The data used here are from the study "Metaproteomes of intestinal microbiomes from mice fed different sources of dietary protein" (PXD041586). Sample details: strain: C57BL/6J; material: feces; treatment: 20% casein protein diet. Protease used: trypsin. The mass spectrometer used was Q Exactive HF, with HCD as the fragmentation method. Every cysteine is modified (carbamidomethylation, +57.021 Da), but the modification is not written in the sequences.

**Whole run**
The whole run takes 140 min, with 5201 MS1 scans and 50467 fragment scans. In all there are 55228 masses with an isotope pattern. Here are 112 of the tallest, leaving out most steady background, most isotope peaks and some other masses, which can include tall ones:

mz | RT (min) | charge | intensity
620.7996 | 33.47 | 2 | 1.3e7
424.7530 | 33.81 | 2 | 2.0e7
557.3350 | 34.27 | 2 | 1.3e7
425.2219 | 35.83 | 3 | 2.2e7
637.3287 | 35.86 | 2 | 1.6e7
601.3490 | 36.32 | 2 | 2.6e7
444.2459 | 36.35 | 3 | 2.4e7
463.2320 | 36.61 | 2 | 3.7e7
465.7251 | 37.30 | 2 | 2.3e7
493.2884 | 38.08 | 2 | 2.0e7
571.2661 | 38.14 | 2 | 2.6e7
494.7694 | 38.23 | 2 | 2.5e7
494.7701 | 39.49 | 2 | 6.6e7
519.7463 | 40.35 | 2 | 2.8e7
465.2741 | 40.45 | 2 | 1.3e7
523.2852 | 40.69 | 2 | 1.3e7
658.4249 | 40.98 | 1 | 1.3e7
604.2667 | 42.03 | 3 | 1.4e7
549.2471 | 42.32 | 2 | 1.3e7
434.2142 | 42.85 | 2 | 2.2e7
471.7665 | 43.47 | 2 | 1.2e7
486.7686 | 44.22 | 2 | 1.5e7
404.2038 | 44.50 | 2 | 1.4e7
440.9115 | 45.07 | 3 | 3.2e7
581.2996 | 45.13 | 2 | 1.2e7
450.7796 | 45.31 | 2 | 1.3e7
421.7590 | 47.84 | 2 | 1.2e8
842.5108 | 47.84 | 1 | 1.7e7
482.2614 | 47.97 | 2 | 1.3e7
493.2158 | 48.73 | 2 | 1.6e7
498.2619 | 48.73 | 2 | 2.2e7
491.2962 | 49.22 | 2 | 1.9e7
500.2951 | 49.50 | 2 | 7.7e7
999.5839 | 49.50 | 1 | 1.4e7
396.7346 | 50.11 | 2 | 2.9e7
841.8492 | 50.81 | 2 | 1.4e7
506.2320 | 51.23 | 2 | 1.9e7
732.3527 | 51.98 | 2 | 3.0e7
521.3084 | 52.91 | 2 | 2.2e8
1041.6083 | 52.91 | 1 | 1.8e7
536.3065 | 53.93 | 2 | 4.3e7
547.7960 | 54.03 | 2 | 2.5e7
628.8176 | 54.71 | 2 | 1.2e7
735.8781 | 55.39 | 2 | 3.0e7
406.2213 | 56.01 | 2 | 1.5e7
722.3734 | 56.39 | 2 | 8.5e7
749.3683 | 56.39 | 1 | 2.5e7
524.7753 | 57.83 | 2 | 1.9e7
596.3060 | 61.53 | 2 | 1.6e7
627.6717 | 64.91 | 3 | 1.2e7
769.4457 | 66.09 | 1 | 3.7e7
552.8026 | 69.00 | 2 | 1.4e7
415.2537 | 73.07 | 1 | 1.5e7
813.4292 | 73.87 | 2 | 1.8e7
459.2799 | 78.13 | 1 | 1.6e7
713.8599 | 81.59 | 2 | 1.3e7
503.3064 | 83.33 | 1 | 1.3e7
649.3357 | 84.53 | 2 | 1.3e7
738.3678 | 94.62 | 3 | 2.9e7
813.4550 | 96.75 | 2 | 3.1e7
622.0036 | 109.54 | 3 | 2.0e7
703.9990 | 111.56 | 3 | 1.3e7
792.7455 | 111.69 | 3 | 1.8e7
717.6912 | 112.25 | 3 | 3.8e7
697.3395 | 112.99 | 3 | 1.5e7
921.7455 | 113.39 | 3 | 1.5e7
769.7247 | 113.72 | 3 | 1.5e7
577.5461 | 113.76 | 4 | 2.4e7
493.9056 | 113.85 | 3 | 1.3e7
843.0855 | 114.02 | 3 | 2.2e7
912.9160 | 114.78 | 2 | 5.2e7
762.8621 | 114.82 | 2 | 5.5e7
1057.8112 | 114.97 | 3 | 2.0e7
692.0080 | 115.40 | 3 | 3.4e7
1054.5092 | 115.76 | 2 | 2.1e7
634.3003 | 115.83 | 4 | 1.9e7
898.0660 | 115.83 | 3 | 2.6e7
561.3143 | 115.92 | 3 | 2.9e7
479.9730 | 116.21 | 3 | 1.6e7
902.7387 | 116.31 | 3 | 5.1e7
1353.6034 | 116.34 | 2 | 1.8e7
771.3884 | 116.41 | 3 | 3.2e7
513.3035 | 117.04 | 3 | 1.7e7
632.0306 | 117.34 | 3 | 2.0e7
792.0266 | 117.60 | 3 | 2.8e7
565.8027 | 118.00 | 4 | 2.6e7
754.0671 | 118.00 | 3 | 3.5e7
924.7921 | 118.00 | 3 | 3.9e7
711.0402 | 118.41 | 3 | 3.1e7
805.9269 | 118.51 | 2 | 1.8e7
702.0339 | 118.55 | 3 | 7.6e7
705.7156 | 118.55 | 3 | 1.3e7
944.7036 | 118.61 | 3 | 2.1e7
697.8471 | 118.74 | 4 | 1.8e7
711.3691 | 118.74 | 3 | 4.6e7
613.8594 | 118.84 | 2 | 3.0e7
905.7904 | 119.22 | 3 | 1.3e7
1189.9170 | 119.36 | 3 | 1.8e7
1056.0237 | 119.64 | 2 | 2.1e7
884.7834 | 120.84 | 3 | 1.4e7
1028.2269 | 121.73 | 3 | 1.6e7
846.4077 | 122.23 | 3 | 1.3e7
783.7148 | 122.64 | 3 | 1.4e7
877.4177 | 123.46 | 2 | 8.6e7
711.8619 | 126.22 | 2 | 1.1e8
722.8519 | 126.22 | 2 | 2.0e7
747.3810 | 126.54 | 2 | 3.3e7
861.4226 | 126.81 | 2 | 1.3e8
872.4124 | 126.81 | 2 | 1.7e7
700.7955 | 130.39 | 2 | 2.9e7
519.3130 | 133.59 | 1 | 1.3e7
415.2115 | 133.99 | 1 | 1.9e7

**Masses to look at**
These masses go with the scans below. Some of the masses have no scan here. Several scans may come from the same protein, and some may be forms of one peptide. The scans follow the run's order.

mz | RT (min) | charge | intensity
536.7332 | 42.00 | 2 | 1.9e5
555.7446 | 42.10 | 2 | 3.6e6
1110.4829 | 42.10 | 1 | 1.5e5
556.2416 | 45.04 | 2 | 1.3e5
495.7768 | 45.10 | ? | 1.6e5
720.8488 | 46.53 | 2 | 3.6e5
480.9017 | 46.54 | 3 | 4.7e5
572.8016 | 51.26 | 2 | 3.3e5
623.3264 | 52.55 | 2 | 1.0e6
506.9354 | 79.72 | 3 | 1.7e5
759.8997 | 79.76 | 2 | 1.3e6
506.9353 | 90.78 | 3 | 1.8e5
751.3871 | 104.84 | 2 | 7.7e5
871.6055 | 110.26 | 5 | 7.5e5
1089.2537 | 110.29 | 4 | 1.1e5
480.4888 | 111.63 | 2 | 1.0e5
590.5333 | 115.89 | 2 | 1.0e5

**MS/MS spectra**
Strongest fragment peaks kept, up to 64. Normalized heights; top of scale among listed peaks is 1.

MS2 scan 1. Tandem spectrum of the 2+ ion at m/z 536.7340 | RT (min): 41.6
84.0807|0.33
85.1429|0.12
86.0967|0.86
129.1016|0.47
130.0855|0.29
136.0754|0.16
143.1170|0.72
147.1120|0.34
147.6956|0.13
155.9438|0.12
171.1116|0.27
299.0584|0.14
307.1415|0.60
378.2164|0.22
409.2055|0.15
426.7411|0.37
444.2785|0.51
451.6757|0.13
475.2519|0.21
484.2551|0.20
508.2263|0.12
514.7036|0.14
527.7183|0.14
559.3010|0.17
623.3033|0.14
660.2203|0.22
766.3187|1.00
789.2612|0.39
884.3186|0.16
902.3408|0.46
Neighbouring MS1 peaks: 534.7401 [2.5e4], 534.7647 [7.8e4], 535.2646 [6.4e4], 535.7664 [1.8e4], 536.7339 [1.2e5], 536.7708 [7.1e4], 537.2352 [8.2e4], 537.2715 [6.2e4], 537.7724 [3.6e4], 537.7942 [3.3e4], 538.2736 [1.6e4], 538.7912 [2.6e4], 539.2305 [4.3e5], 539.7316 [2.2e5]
Top candidate: GLLESEDCK and a sodium ion in place of a proton (+21.982 Da), position not fixed by the fragments
Probability: 90%
Source protein: Keratin, type I cuticular Ha3-I (Krt33a, Q8K0Y2, Mus musculus) (or a close relative), a common contaminant
Assignments:
* 766.3187 = b7
* 86.0967 = Imm-L/I
* 143.1170 = a2
* 307.1415 = y2
* 129.1016 = y1-H2O
* 902.3408 = y7
* 789.2612 = y6
* 147.1120 = y1
* 84.0807 = Imm-K-NH3
* 130.0855 = y1-NH3
* 171.1116 = b2
* 660.2203 = y5
* 527.7183 = precursor-H2O++
* 451.6757 = y7++
* 508.2263 = y8++

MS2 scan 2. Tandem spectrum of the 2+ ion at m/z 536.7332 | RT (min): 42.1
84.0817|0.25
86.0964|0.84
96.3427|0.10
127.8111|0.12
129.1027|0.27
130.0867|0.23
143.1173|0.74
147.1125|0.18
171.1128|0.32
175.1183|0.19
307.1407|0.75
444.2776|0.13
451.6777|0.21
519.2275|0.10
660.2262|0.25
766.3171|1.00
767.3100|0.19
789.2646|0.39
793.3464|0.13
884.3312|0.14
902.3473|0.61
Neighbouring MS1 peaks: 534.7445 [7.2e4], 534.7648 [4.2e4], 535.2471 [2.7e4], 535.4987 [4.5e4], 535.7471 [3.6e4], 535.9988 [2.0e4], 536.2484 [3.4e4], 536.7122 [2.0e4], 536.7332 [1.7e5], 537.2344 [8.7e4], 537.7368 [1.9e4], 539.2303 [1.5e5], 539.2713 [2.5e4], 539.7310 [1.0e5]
Same precursor as scan 1 and at about the same time. Recurring here: scan 1's b2, b7, y1, y2, y5, y6, y7 and y7++.
Top candidate: GLLESEDCK, carrying a sodium ion in place of a proton (+21.982 Da) at an undetermined site
Probability: 90%
Source protein: Keratin, type I cuticular Ha3-I (Krt33a, Q8K0Y2, Mus musculus) (or a close relative), a common contaminant
Assignments:
* 766.3171 = b7
* 86.0964 = Imm-L/I
* 307.1407 = y2
* 143.1173 = a2
* 902.3473 = y7
* 789.2646 = y6
* 171.1128 = b2
* 129.1027 = y1-H2O
* 84.0817 = Imm-K-NH3
* 660.2262 = y5
* 130.0867 = y1-NH3
* 451.6777 = y7++
* 147.1125 = y1
* 884.3312 = y7-H2O

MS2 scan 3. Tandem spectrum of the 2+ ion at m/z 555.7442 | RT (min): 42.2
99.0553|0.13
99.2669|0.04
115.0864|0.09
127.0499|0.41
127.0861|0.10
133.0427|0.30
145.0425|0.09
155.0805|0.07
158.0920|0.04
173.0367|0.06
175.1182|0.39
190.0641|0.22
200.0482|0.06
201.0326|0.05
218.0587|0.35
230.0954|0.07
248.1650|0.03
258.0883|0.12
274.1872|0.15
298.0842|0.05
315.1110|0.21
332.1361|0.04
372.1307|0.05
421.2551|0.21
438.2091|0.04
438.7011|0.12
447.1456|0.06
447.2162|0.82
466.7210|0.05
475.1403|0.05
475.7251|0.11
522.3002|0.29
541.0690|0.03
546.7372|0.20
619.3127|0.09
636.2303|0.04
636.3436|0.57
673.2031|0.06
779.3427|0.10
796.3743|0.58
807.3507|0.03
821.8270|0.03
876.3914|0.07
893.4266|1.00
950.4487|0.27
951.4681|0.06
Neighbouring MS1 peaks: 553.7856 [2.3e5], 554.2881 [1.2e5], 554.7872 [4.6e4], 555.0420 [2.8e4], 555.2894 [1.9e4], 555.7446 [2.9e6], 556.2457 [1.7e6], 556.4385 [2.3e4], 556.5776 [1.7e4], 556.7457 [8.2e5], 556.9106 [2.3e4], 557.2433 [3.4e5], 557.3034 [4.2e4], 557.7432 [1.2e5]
Top candidate: CGPCNTFVR
Probability: 99%
Source protein: Keratin, type I cuticular Ha3-I (Krt33a, Q8K0Y2, Mus musculus) (or a close relative), a common contaminant
Assignments:
* 893.4266 = y7
* 447.2162 = y7++
* 796.3743 = y6
* 636.3436 = y5
* 175.1182 = y1
* 218.0587 = b2
* 133.0427 = a1
* 522.3002 = y4
* 950.4487 = y8
* 190.0641 = a2
* 421.2551 = y3
* 315.1110 = b3
* 546.7372 = precursor-H2O++
* 274.1872 = y2
* 258.0883 = PC internal
* 438.7011 = y7-NH3++
* 475.7251 = y8++
* 127.0861 = GP-CO internal
* 779.3427 = y6-NH3
* 619.3127 = y5-NH3
* 155.0805 = GP internal
* 230.0954 = PC-CO internal
* 673.2031 = b6-NH3
* 200.0482 = b2-H2O
* 447.1456 = a4
* 372.1307 = PCN internal
* 466.7210 = y8-H2O++
* 475.1403 = b4
* 438.2091 = y7-H2O++
* 158.0920 = y1-NH3

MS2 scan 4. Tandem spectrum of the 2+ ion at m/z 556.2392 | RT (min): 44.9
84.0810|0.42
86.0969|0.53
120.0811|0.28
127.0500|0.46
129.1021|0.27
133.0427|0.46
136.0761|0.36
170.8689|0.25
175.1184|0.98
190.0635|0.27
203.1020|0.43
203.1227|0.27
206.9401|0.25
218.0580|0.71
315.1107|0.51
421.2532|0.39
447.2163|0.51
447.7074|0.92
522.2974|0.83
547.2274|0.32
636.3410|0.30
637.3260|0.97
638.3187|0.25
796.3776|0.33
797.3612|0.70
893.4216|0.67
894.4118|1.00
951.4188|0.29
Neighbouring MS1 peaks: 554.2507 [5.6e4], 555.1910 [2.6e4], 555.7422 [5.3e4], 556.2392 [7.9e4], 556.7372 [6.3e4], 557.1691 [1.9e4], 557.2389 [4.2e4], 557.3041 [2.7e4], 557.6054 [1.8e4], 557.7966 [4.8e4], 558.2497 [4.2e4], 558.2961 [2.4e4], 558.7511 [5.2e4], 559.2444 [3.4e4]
Compared with scan 3, this peptide measures about 0.99 Da heavier. The peaks in common include scan 3's b2, b3, y1, y3 and y4. Shifted by that mass, divided by the ion's charge: that scan's y5 to 637.3260, y6 to 797.3612, y7 to 894.4118, y7++ to 447.7074, y8 to 951.4188.
Top candidate: CGPCN[+0.9840]TFVR
Probability: 95%
Source protein: Keratin, type I cuticular Ha3-I (Krt33a, Q8K0Y2, Mus musculus) (or a close relative), a common contaminant
Assignments:
* 894.4118 = y7
* 175.1184 = y1
* 637.3260 = y5
* 447.7074 = y7++
* 522.2974 = y4
* 218.0580 = b2
* 797.3612 = y6
* 315.1107 = b3
* 133.0427 = a1
* 421.2532 = y3
* 547.2274 = precursor-H2O++
* 951.4188 = y8
* 120.0811 = Imm-F
* 190.0635 = a2

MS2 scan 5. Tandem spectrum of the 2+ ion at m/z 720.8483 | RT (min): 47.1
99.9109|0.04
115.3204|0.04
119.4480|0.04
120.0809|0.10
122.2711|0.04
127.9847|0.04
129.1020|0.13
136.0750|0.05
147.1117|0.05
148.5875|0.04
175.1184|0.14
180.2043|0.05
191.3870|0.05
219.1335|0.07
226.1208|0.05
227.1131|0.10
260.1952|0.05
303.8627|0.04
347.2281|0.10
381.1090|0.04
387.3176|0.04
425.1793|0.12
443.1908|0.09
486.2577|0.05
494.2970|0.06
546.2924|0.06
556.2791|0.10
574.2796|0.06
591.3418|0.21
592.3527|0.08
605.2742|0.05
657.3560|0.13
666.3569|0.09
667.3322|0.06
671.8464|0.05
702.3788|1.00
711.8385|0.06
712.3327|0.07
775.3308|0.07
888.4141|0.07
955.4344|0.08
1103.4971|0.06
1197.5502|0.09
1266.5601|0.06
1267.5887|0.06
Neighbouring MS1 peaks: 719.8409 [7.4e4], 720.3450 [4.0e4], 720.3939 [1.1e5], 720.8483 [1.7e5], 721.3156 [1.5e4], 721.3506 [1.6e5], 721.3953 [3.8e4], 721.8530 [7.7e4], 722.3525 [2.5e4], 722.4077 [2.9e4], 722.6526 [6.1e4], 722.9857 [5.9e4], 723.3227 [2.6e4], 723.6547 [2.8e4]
Top candidate: SRLECEINTYR
Probability: 99%
Source protein: Keratin, type I cuticular Ha3-I (Krt33a, Q8K0Y2, Mus musculus) (or a close relative), a common contaminant
Assignments:
* 175.1184 = y1
* 227.1131 = b2-NH3
* 666.3569 = y5
* 1197.5502 = y9
* 955.4344 = y7
* 712.3327 = precursor-NH3++
* 888.4141 = b7
* 775.3308 = b6
* 711.8385 = precursor-H2O++
* 1266.5601 = b10
* 1103.4971 = b9
* 136.0750 = Imm-Y
* 486.2577 = b4

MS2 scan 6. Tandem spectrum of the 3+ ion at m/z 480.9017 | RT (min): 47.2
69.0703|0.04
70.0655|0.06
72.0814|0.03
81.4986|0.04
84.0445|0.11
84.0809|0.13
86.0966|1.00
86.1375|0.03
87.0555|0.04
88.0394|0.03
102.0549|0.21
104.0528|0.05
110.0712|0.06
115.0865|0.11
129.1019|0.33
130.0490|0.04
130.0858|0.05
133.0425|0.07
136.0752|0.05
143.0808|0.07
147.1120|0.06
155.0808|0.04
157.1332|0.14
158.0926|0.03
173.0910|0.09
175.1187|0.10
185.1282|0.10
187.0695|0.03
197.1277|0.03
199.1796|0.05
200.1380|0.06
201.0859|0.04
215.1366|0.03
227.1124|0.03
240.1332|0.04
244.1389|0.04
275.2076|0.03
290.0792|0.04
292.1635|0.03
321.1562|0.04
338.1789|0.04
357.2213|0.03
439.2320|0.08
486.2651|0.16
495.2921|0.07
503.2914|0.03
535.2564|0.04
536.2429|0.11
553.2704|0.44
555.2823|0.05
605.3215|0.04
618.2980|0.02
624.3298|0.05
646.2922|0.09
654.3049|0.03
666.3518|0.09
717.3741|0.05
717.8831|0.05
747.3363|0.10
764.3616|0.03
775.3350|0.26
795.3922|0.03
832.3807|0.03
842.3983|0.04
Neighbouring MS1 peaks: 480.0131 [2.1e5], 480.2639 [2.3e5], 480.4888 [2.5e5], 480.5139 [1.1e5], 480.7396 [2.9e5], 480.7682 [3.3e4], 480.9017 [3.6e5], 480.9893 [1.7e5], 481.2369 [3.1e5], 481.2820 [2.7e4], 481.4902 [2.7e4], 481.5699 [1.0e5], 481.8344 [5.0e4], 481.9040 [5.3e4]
Same neutral mass as scan 5, at another charge and at about the same time. Shared peaks include scan 5's b4, b6, y1 and y5.
Top candidate: SRLECEINTYR
Probability: 99%
Source protein: Keratin, type I cuticular Ha3-I (Krt33a, Q8K0Y2, Mus musculus) (or a close relative), a common contaminant
Assignments:
* 86.0966 = Imm-L/I
* 553.2704 = y4
* 775.3350 = b6
* 102.0549 = Imm-E
* 486.2651 = b4
* 536.2429 = y4-NH3
* 84.0445 = Imm-E-H2O
* 747.3363 = a6
* 175.1187 = y1
* 646.2922 = b5
* 666.3518 = y5
* 439.2320 = y3
* 133.0425 = Imm-C(cam)
* 136.0752 = Imm-Y
* 87.0555 = Imm-N
* 535.2564 = y4-H2O
* 338.1789 = y2
* 321.1562 = y2-NH3
* 244.1389 = b2
* 290.0792 = EC internal
* 357.2213 = b3
* 158.0926 = y1-NH3
* 227.1124 = b2-NH3
* 795.3922 = y6
* 618.2980 = a5

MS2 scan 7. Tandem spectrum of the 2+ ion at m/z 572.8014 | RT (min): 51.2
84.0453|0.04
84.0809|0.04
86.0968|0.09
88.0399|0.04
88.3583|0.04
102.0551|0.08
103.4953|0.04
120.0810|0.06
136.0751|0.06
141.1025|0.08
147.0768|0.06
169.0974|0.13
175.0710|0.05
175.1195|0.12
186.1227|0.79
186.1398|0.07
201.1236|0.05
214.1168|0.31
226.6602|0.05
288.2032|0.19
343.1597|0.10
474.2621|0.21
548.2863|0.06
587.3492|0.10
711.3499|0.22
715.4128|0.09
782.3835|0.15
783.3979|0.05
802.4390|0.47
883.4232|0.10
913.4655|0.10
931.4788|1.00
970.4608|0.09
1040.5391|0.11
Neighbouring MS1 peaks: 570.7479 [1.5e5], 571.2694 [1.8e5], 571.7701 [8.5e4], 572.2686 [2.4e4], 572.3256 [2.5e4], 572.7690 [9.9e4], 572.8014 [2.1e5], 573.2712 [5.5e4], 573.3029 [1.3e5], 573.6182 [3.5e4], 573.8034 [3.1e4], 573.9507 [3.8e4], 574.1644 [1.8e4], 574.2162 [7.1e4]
Top candidate: NVESQLGEIR
Probability: 99%
Source protein: Keratin, type I cuticular Ha3-I (Krt33a, Q8K0Y2, Mus musculus) (or a close relative), a common contaminant
Assignments:
* 931.4788 = y8
* 186.1227 = a2
* 802.4390 = y7
* 214.1168 = b2
* 474.2621 = y4
* 288.2032 = y2
* 175.1195 = y1
* 587.3492 = y5
* 913.4655 = y8-H2O
* 343.1597 = b3
* 715.4128 = y6
* 86.0968 = Imm-L/I
* 102.0551 = Imm-E
* 84.0453 = Imm-E-H2O

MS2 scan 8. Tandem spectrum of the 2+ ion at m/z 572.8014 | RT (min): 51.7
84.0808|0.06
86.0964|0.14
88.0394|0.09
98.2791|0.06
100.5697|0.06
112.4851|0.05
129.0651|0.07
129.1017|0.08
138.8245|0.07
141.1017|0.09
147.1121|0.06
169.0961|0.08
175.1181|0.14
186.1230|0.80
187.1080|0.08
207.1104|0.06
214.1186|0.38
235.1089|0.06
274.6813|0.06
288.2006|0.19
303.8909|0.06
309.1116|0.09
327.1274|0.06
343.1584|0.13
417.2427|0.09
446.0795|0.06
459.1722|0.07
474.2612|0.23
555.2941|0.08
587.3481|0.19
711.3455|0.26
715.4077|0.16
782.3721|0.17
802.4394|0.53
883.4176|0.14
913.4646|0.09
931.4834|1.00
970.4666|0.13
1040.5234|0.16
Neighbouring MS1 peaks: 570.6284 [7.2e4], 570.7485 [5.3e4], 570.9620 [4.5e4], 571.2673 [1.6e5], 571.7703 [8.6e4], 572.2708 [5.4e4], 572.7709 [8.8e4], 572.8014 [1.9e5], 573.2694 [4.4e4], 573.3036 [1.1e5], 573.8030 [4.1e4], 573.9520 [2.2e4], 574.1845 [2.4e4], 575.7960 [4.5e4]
The same precursor as scan 7 and at about the same time. Recurring here: scan 7's b3, y1, y2, y4, y5, y6, y7 and y8.
Top candidate: NVESQLGEIR
Probability: 99%
Source protein: Keratin, type I cuticular Ha3-I (Krt33a, Q8K0Y2, Mus musculus) (or a close relative), a common contaminant
Assignments:
* 931.4834 = y8
* 186.1230 = a2
* 802.4394 = y7
* 214.1186 = b2
* 474.2612 = y4
* 288.2006 = y2
* 587.3481 = y5
* 715.4077 = y6
* 86.0964 = Imm-L/I
* 175.1181 = y1
* 970.4666 = b9
* 343.1584 = b3
* 913.4646 = y8-H2O
* 417.2427 = y3

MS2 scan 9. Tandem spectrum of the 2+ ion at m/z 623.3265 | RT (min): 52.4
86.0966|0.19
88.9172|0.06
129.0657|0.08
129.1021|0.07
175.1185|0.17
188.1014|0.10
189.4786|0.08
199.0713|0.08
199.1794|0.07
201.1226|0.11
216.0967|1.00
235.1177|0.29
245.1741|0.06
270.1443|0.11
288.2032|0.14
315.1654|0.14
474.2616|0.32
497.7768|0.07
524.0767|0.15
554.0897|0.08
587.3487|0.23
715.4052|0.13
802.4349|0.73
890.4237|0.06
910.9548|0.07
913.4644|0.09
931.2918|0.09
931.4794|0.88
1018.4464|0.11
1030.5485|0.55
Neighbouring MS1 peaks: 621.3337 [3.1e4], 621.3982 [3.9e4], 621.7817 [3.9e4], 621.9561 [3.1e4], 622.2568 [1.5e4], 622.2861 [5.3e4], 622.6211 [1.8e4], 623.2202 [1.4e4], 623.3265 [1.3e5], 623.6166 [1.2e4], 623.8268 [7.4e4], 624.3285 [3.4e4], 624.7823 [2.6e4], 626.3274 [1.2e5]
Compared with scan 7, the neutral mass is about 101.05 Da heavier. Recurring here: scan 7's y1, y2, y4, y5, y6, y7 and y8. Shifted by that mass: that scan's b2 to 315.1654 (b3 here).
Top candidate: TNVESQLGEIR
Probability: 99%
Source protein: Keratin, type I cuticular Ha3-I (Krt33a, Q8K0Y2, Mus musculus) (or a close relative), a common contaminant
Assignments:
* 216.0967 = b2
* 931.4794 = y8
* 802.4349 = y7
* 1030.5485 = y9
* 474.2616 = y4
* 587.3487 = y5
* 86.0966 = Imm-L/I
* 175.1185 = y1
* 288.2032 = y2
* 315.1654 = b3
* 715.4052 = y6
* 188.1014 = a2
* 913.4644 = y8-H2O
* 199.0713 = b2-NH3

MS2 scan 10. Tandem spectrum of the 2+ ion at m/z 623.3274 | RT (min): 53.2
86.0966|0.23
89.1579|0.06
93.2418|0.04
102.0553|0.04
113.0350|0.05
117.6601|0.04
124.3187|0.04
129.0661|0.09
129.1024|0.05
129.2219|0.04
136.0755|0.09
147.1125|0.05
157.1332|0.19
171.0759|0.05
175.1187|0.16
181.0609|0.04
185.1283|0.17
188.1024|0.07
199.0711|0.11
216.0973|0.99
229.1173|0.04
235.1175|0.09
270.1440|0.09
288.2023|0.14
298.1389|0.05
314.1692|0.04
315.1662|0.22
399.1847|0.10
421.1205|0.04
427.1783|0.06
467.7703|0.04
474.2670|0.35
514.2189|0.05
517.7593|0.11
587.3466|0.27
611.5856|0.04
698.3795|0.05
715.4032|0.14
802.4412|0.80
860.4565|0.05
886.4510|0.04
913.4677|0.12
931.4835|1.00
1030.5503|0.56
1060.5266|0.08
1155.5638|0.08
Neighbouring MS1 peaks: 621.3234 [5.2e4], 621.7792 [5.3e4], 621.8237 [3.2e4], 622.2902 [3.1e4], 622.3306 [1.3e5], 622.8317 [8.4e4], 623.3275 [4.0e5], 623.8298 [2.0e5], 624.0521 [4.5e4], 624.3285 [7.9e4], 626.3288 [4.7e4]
Same precursor as scan 9. The peaks in common include that scan's y1, y2, y4, y5, y6, y7, y8 and y9.
Top candidate: TNVESQLGEIR
Probability: 99%
Source protein: Keratin, type I cuticular Ha3-I (Krt33a, Q8K0Y2, Mus musculus) (or a close relative), a common contaminant
Assignments:
* 931.4835 = y8
* 216.0973 = b2
* 802.4412 = y7
* 1030.5503 = y9
* 474.2670 = y4
* 587.3466 = y5
* 86.0966 = Imm-L/I
* 315.1662 = b3
* 175.1187 = y1
* 288.2023 = y2
* 715.4032 = y6
* 913.4677 = y8-H2O
* 199.0711 = b2-NH3
* 188.1024 = a2
* 427.1783 = b4-NH3
* 298.1389 = b3-NH3
* 698.3795 = y6-NH3
* 514.2189 = b5-NH3
* 102.0553 = Imm-E
* 229.1173 = VE internal

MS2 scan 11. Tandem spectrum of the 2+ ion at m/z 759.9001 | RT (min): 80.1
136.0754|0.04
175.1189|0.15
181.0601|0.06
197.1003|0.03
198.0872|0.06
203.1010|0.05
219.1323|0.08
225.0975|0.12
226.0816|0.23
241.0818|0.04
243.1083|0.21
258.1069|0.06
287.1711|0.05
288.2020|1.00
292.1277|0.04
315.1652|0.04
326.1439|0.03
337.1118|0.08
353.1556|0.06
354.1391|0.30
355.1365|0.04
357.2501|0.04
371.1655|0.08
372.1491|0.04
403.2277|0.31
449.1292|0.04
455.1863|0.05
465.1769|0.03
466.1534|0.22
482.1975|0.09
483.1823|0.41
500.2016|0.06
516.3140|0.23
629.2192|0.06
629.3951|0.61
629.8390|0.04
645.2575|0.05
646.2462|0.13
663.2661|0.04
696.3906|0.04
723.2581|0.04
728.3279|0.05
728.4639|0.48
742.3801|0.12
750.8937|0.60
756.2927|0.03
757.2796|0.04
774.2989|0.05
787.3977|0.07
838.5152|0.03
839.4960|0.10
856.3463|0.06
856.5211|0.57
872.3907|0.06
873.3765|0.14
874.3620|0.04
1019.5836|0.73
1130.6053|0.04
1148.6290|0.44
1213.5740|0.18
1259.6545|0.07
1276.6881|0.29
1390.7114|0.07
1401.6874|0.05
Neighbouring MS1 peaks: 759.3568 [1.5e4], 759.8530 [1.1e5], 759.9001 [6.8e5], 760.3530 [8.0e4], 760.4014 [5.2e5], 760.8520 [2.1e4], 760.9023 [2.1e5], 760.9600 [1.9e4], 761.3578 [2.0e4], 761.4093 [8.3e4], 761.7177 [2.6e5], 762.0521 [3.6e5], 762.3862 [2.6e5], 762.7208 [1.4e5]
Top candidate: QNQEYQVLLDIR
Probability: 99%
Source protein: Keratin, type I cuticular Ha3-I (Krt33a, Q8K0Y2, Mus musculus) (or a close relative), a common contaminant
Assignments:
* 288.2020 = y2
* 1019.5836 = y8
* 629.3951 = y5
* 750.8937 = precursor-H2O++
* 856.5211 = y7
* 728.4639 = y6
* 1148.6290 = y9
* 483.1823 = b4-NH3
* 403.2277 = y3
* 354.1391 = b3-NH3
* 1276.6881 = y10
* 516.3140 = y4
* 226.0816 = b2-NH3
* 243.1083 = b2
* 1213.5740 = b10-H2O
* 175.1189 = y1
* 873.3765 = b7-NH3
* 646.2462 = b5-NH3
* 225.0975 = b2-H2O
* 839.4960 = y7-NH3
* 482.1975 = b4-H2O
* 371.1655 = b3
* 1259.6545 = y10-NH3
* 1390.7114 = y11
* 258.1069 = QE internal
* 500.2016 = b4
* 872.3907 = b7-H2O
* 353.1556 = b3-H2O
* 774.2989 = b6-NH3
* 645.2575 = b5-H2O
* 629.8390 = y10-H2O++
* 292.1277 = YQ internal
* 663.2661 = b5
* 136.0754 = Imm-Y
* 1130.6053 = y9-H2O
* 372.1491 = NQE internal
* 838.5152 = y7-H2O

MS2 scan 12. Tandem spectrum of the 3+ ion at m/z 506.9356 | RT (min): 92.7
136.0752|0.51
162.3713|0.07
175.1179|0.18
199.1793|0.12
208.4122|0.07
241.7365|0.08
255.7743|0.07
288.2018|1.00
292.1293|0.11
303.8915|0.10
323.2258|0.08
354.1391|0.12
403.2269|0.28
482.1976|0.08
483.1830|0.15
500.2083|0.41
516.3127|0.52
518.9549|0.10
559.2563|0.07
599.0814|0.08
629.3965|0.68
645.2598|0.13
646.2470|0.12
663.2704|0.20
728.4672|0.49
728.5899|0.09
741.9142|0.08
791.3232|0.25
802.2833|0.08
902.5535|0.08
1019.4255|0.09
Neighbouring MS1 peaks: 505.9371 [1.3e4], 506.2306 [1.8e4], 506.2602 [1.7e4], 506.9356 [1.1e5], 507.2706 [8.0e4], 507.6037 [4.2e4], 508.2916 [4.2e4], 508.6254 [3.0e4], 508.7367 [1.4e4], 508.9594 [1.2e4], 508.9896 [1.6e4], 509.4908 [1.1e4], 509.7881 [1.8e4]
Same neutral mass as scan 11, in a different charge state, but 13 min later. Shared peaks include that scan's b4, b5, y1, y2, y3, y4, y5 and y6.
Top candidate: QNQEYQVLLDIR
Probability: 99%
Source protein: Keratin, type I cuticular Ha3-I (Krt33a, Q8K0Y2, Mus musculus) (or a close relative), a common contaminant
Assignments:
* 288.2018 = y2
* 629.3965 = y5
* 516.3127 = y4
* 136.0752 = Imm-Y
* 728.4672 = y6
* 500.2083 = b4
* 403.2269 = y3
* 791.3232 = b6
* 663.2704 = b5
* 175.1179 = y1
* 483.1830 = b4-NH3
* 645.2598 = b5-H2O
* 354.1391 = b3-NH3
* 646.2470 = b5-NH3
* 292.1293 = YQ internal
* 482.1976 = b4-H2O

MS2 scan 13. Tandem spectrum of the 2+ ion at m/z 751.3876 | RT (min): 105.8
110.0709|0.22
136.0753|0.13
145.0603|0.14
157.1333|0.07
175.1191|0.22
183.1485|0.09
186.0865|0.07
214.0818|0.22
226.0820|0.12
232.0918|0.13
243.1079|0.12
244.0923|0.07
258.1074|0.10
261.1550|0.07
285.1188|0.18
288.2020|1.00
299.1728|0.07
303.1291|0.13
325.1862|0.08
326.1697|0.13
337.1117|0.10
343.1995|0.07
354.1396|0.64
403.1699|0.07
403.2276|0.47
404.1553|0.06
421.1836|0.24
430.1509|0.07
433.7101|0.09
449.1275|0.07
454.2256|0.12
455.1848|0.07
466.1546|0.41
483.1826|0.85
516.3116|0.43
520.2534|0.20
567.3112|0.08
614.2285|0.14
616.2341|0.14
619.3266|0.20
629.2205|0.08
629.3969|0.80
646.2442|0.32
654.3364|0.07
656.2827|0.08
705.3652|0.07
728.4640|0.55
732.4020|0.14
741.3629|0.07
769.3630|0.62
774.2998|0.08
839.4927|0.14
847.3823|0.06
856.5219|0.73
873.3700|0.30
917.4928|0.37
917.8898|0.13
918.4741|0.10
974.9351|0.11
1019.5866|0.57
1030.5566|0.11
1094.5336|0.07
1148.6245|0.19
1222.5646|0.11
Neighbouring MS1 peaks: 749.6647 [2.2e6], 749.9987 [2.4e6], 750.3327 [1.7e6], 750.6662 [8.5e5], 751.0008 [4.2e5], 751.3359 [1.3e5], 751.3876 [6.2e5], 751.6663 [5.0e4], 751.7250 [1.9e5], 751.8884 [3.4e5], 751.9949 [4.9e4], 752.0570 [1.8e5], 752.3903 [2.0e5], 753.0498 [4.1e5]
Compared with scan 12, this peptide measures about 17.02 Da lighter. Shared peaks include scan 12's y1, y2, y3, y4, y5 and y6. Shifted by that mass: that scan's b4 to 483.1826, b5 to 646.2442, b6 to 774.2998.
Top candidate: [-17.0265]-QNQEYQVLLDIR
Probability: 99%
Source protein: Keratin, type I cuticular Ha3-I (Krt33a, Q8K0Y2, Mus musculus) (or a close relative), a common contaminant
Assignments:
* 288.2020 = y2
* 483.1826 = b4
* 629.3969 = y5
* 856.5219 = y7
* 354.1396 = b3
* 1019.5866 = y8
* 728.4640 = y6
* 403.2276 = y3
* 516.3116 = y4
* 466.1546 = b4-NH3
* 646.2442 = b5
* 873.3700 = b7
* 175.1191 = y1
* 1148.6245 = y9
* 839.4927 = y7-NH3
* 136.0753 = Imm-Y
* 243.1079 = NQ internal
* 226.0820 = b2
* 258.1074 = QE internal
* 337.1117 = b3-NH3
* 774.2998 = b6
* 629.2205 = b5-NH3
* 455.1848 = a4

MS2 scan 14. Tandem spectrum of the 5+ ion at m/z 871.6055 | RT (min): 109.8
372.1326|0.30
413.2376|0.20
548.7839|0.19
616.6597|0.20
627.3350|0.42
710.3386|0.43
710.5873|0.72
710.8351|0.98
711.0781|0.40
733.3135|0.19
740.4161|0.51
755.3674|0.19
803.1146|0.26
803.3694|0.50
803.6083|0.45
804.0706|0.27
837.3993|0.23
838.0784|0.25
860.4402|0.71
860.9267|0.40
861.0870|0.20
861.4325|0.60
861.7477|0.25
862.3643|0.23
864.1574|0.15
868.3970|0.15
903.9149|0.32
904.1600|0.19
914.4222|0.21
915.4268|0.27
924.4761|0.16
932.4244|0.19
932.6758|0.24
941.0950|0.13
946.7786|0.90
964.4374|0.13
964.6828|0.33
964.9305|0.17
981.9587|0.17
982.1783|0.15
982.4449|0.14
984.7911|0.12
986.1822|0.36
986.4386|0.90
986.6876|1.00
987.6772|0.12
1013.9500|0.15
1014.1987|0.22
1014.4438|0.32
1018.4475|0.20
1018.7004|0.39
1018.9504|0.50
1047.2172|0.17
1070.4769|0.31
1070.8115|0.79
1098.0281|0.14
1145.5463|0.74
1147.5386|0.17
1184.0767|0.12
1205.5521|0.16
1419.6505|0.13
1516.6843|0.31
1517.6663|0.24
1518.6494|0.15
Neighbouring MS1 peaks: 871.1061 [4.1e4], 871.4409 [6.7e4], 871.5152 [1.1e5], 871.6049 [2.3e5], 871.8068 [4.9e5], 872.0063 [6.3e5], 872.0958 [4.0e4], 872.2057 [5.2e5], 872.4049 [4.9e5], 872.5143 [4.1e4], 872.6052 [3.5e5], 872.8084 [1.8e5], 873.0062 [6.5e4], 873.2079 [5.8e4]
Top candidate: GLLESEDCKLPCNPCATTNACDKPIGPCVPNPCVTRPR
Probability: 90%
Source protein: Keratin, type I cuticular Ha3-I (Krt33a, Q8K0Y2, Mus musculus) (or a close relative), a common contaminant
Assignments:
* 946.7786 = y25+++
* 1070.8115 = y28+++ 13C
* 1145.5463 = b10
* 860.4402 = y15++
* 1014.4438 = b9-H2O
* 1516.6843 = b13
* 1070.4769 = y28+++
* 372.1326 = PCN internal
* 837.3993 = y22+++
* 914.4222 = y24+++
* 413.2376 = b4
* 616.6597 = y16+++
* 861.0870 = y23+++
* 755.3674 = y13++
* 548.7839 = y9++
* 924.4761 = y16++
* 1419.6505 = y25++
* 984.7911 = y26+++

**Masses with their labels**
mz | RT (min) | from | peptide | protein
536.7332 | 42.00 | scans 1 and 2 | GLLESEDCK + a sodium ion in place of a proton (+21.982 Da) (site open) | Krt33a (or a close relative), a contaminant
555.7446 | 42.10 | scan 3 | CGPCNTFVR | Krt33a (or a close relative), a contaminant
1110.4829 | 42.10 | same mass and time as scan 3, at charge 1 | CGPCNTFVR | Krt33a (or a close relative), a contaminant
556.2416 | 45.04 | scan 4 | CGPCN[+0.9840]TFVR | Krt33a (or a close relative), a contaminant
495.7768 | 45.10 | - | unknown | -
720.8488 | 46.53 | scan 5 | SRLECEINTYR | Krt33a (or a close relative), a contaminant
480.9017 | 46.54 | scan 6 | SRLECEINTYR | Krt33a (or a close relative), a contaminant
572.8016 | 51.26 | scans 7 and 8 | NVESQLGEIR | Krt33a (or a close relative), a contaminant
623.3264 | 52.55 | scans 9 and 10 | TNVESQLGEIR | Krt33a (or a close relative), a contaminant
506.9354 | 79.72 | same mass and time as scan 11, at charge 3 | QNQEYQVLLDIR | Krt33a (or a close relative), a contaminant
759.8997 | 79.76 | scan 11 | QNQEYQVLLDIR | Krt33a (or a close relative), a contaminant
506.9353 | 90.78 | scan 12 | QNQEYQVLLDIR | Krt33a (or a close relative), a contaminant
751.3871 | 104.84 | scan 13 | [-17.0265]-QNQEYQVLLDIR | Krt33a (or a close relative), a contaminant
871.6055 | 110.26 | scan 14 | GLLESEDCKLPCNPCATTNACDKPIGPCVPNPCVTRPR | Krt33a (or a close relative), a contaminant
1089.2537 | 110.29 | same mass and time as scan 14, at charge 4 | GLLESEDCKLPCNPCATTNACDKPIGPCVPNPCVTRPR | Krt33a (or a close relative), a contaminant
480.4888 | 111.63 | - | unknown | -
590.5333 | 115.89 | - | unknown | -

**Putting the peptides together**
- Scans 1, 2, 3, 4, 5, 6, 7, 8, 9, 10, 11, 12, 13 and 14: 7 peptides of Keratin, type I cuticular Ha3-I (Krt33a, Q8K0Y2, Mus musculus), a common contaminant. These scans cover residues 319-329 and 335-404 of its 404 residues. 3 of the peptides could also come from a close relative.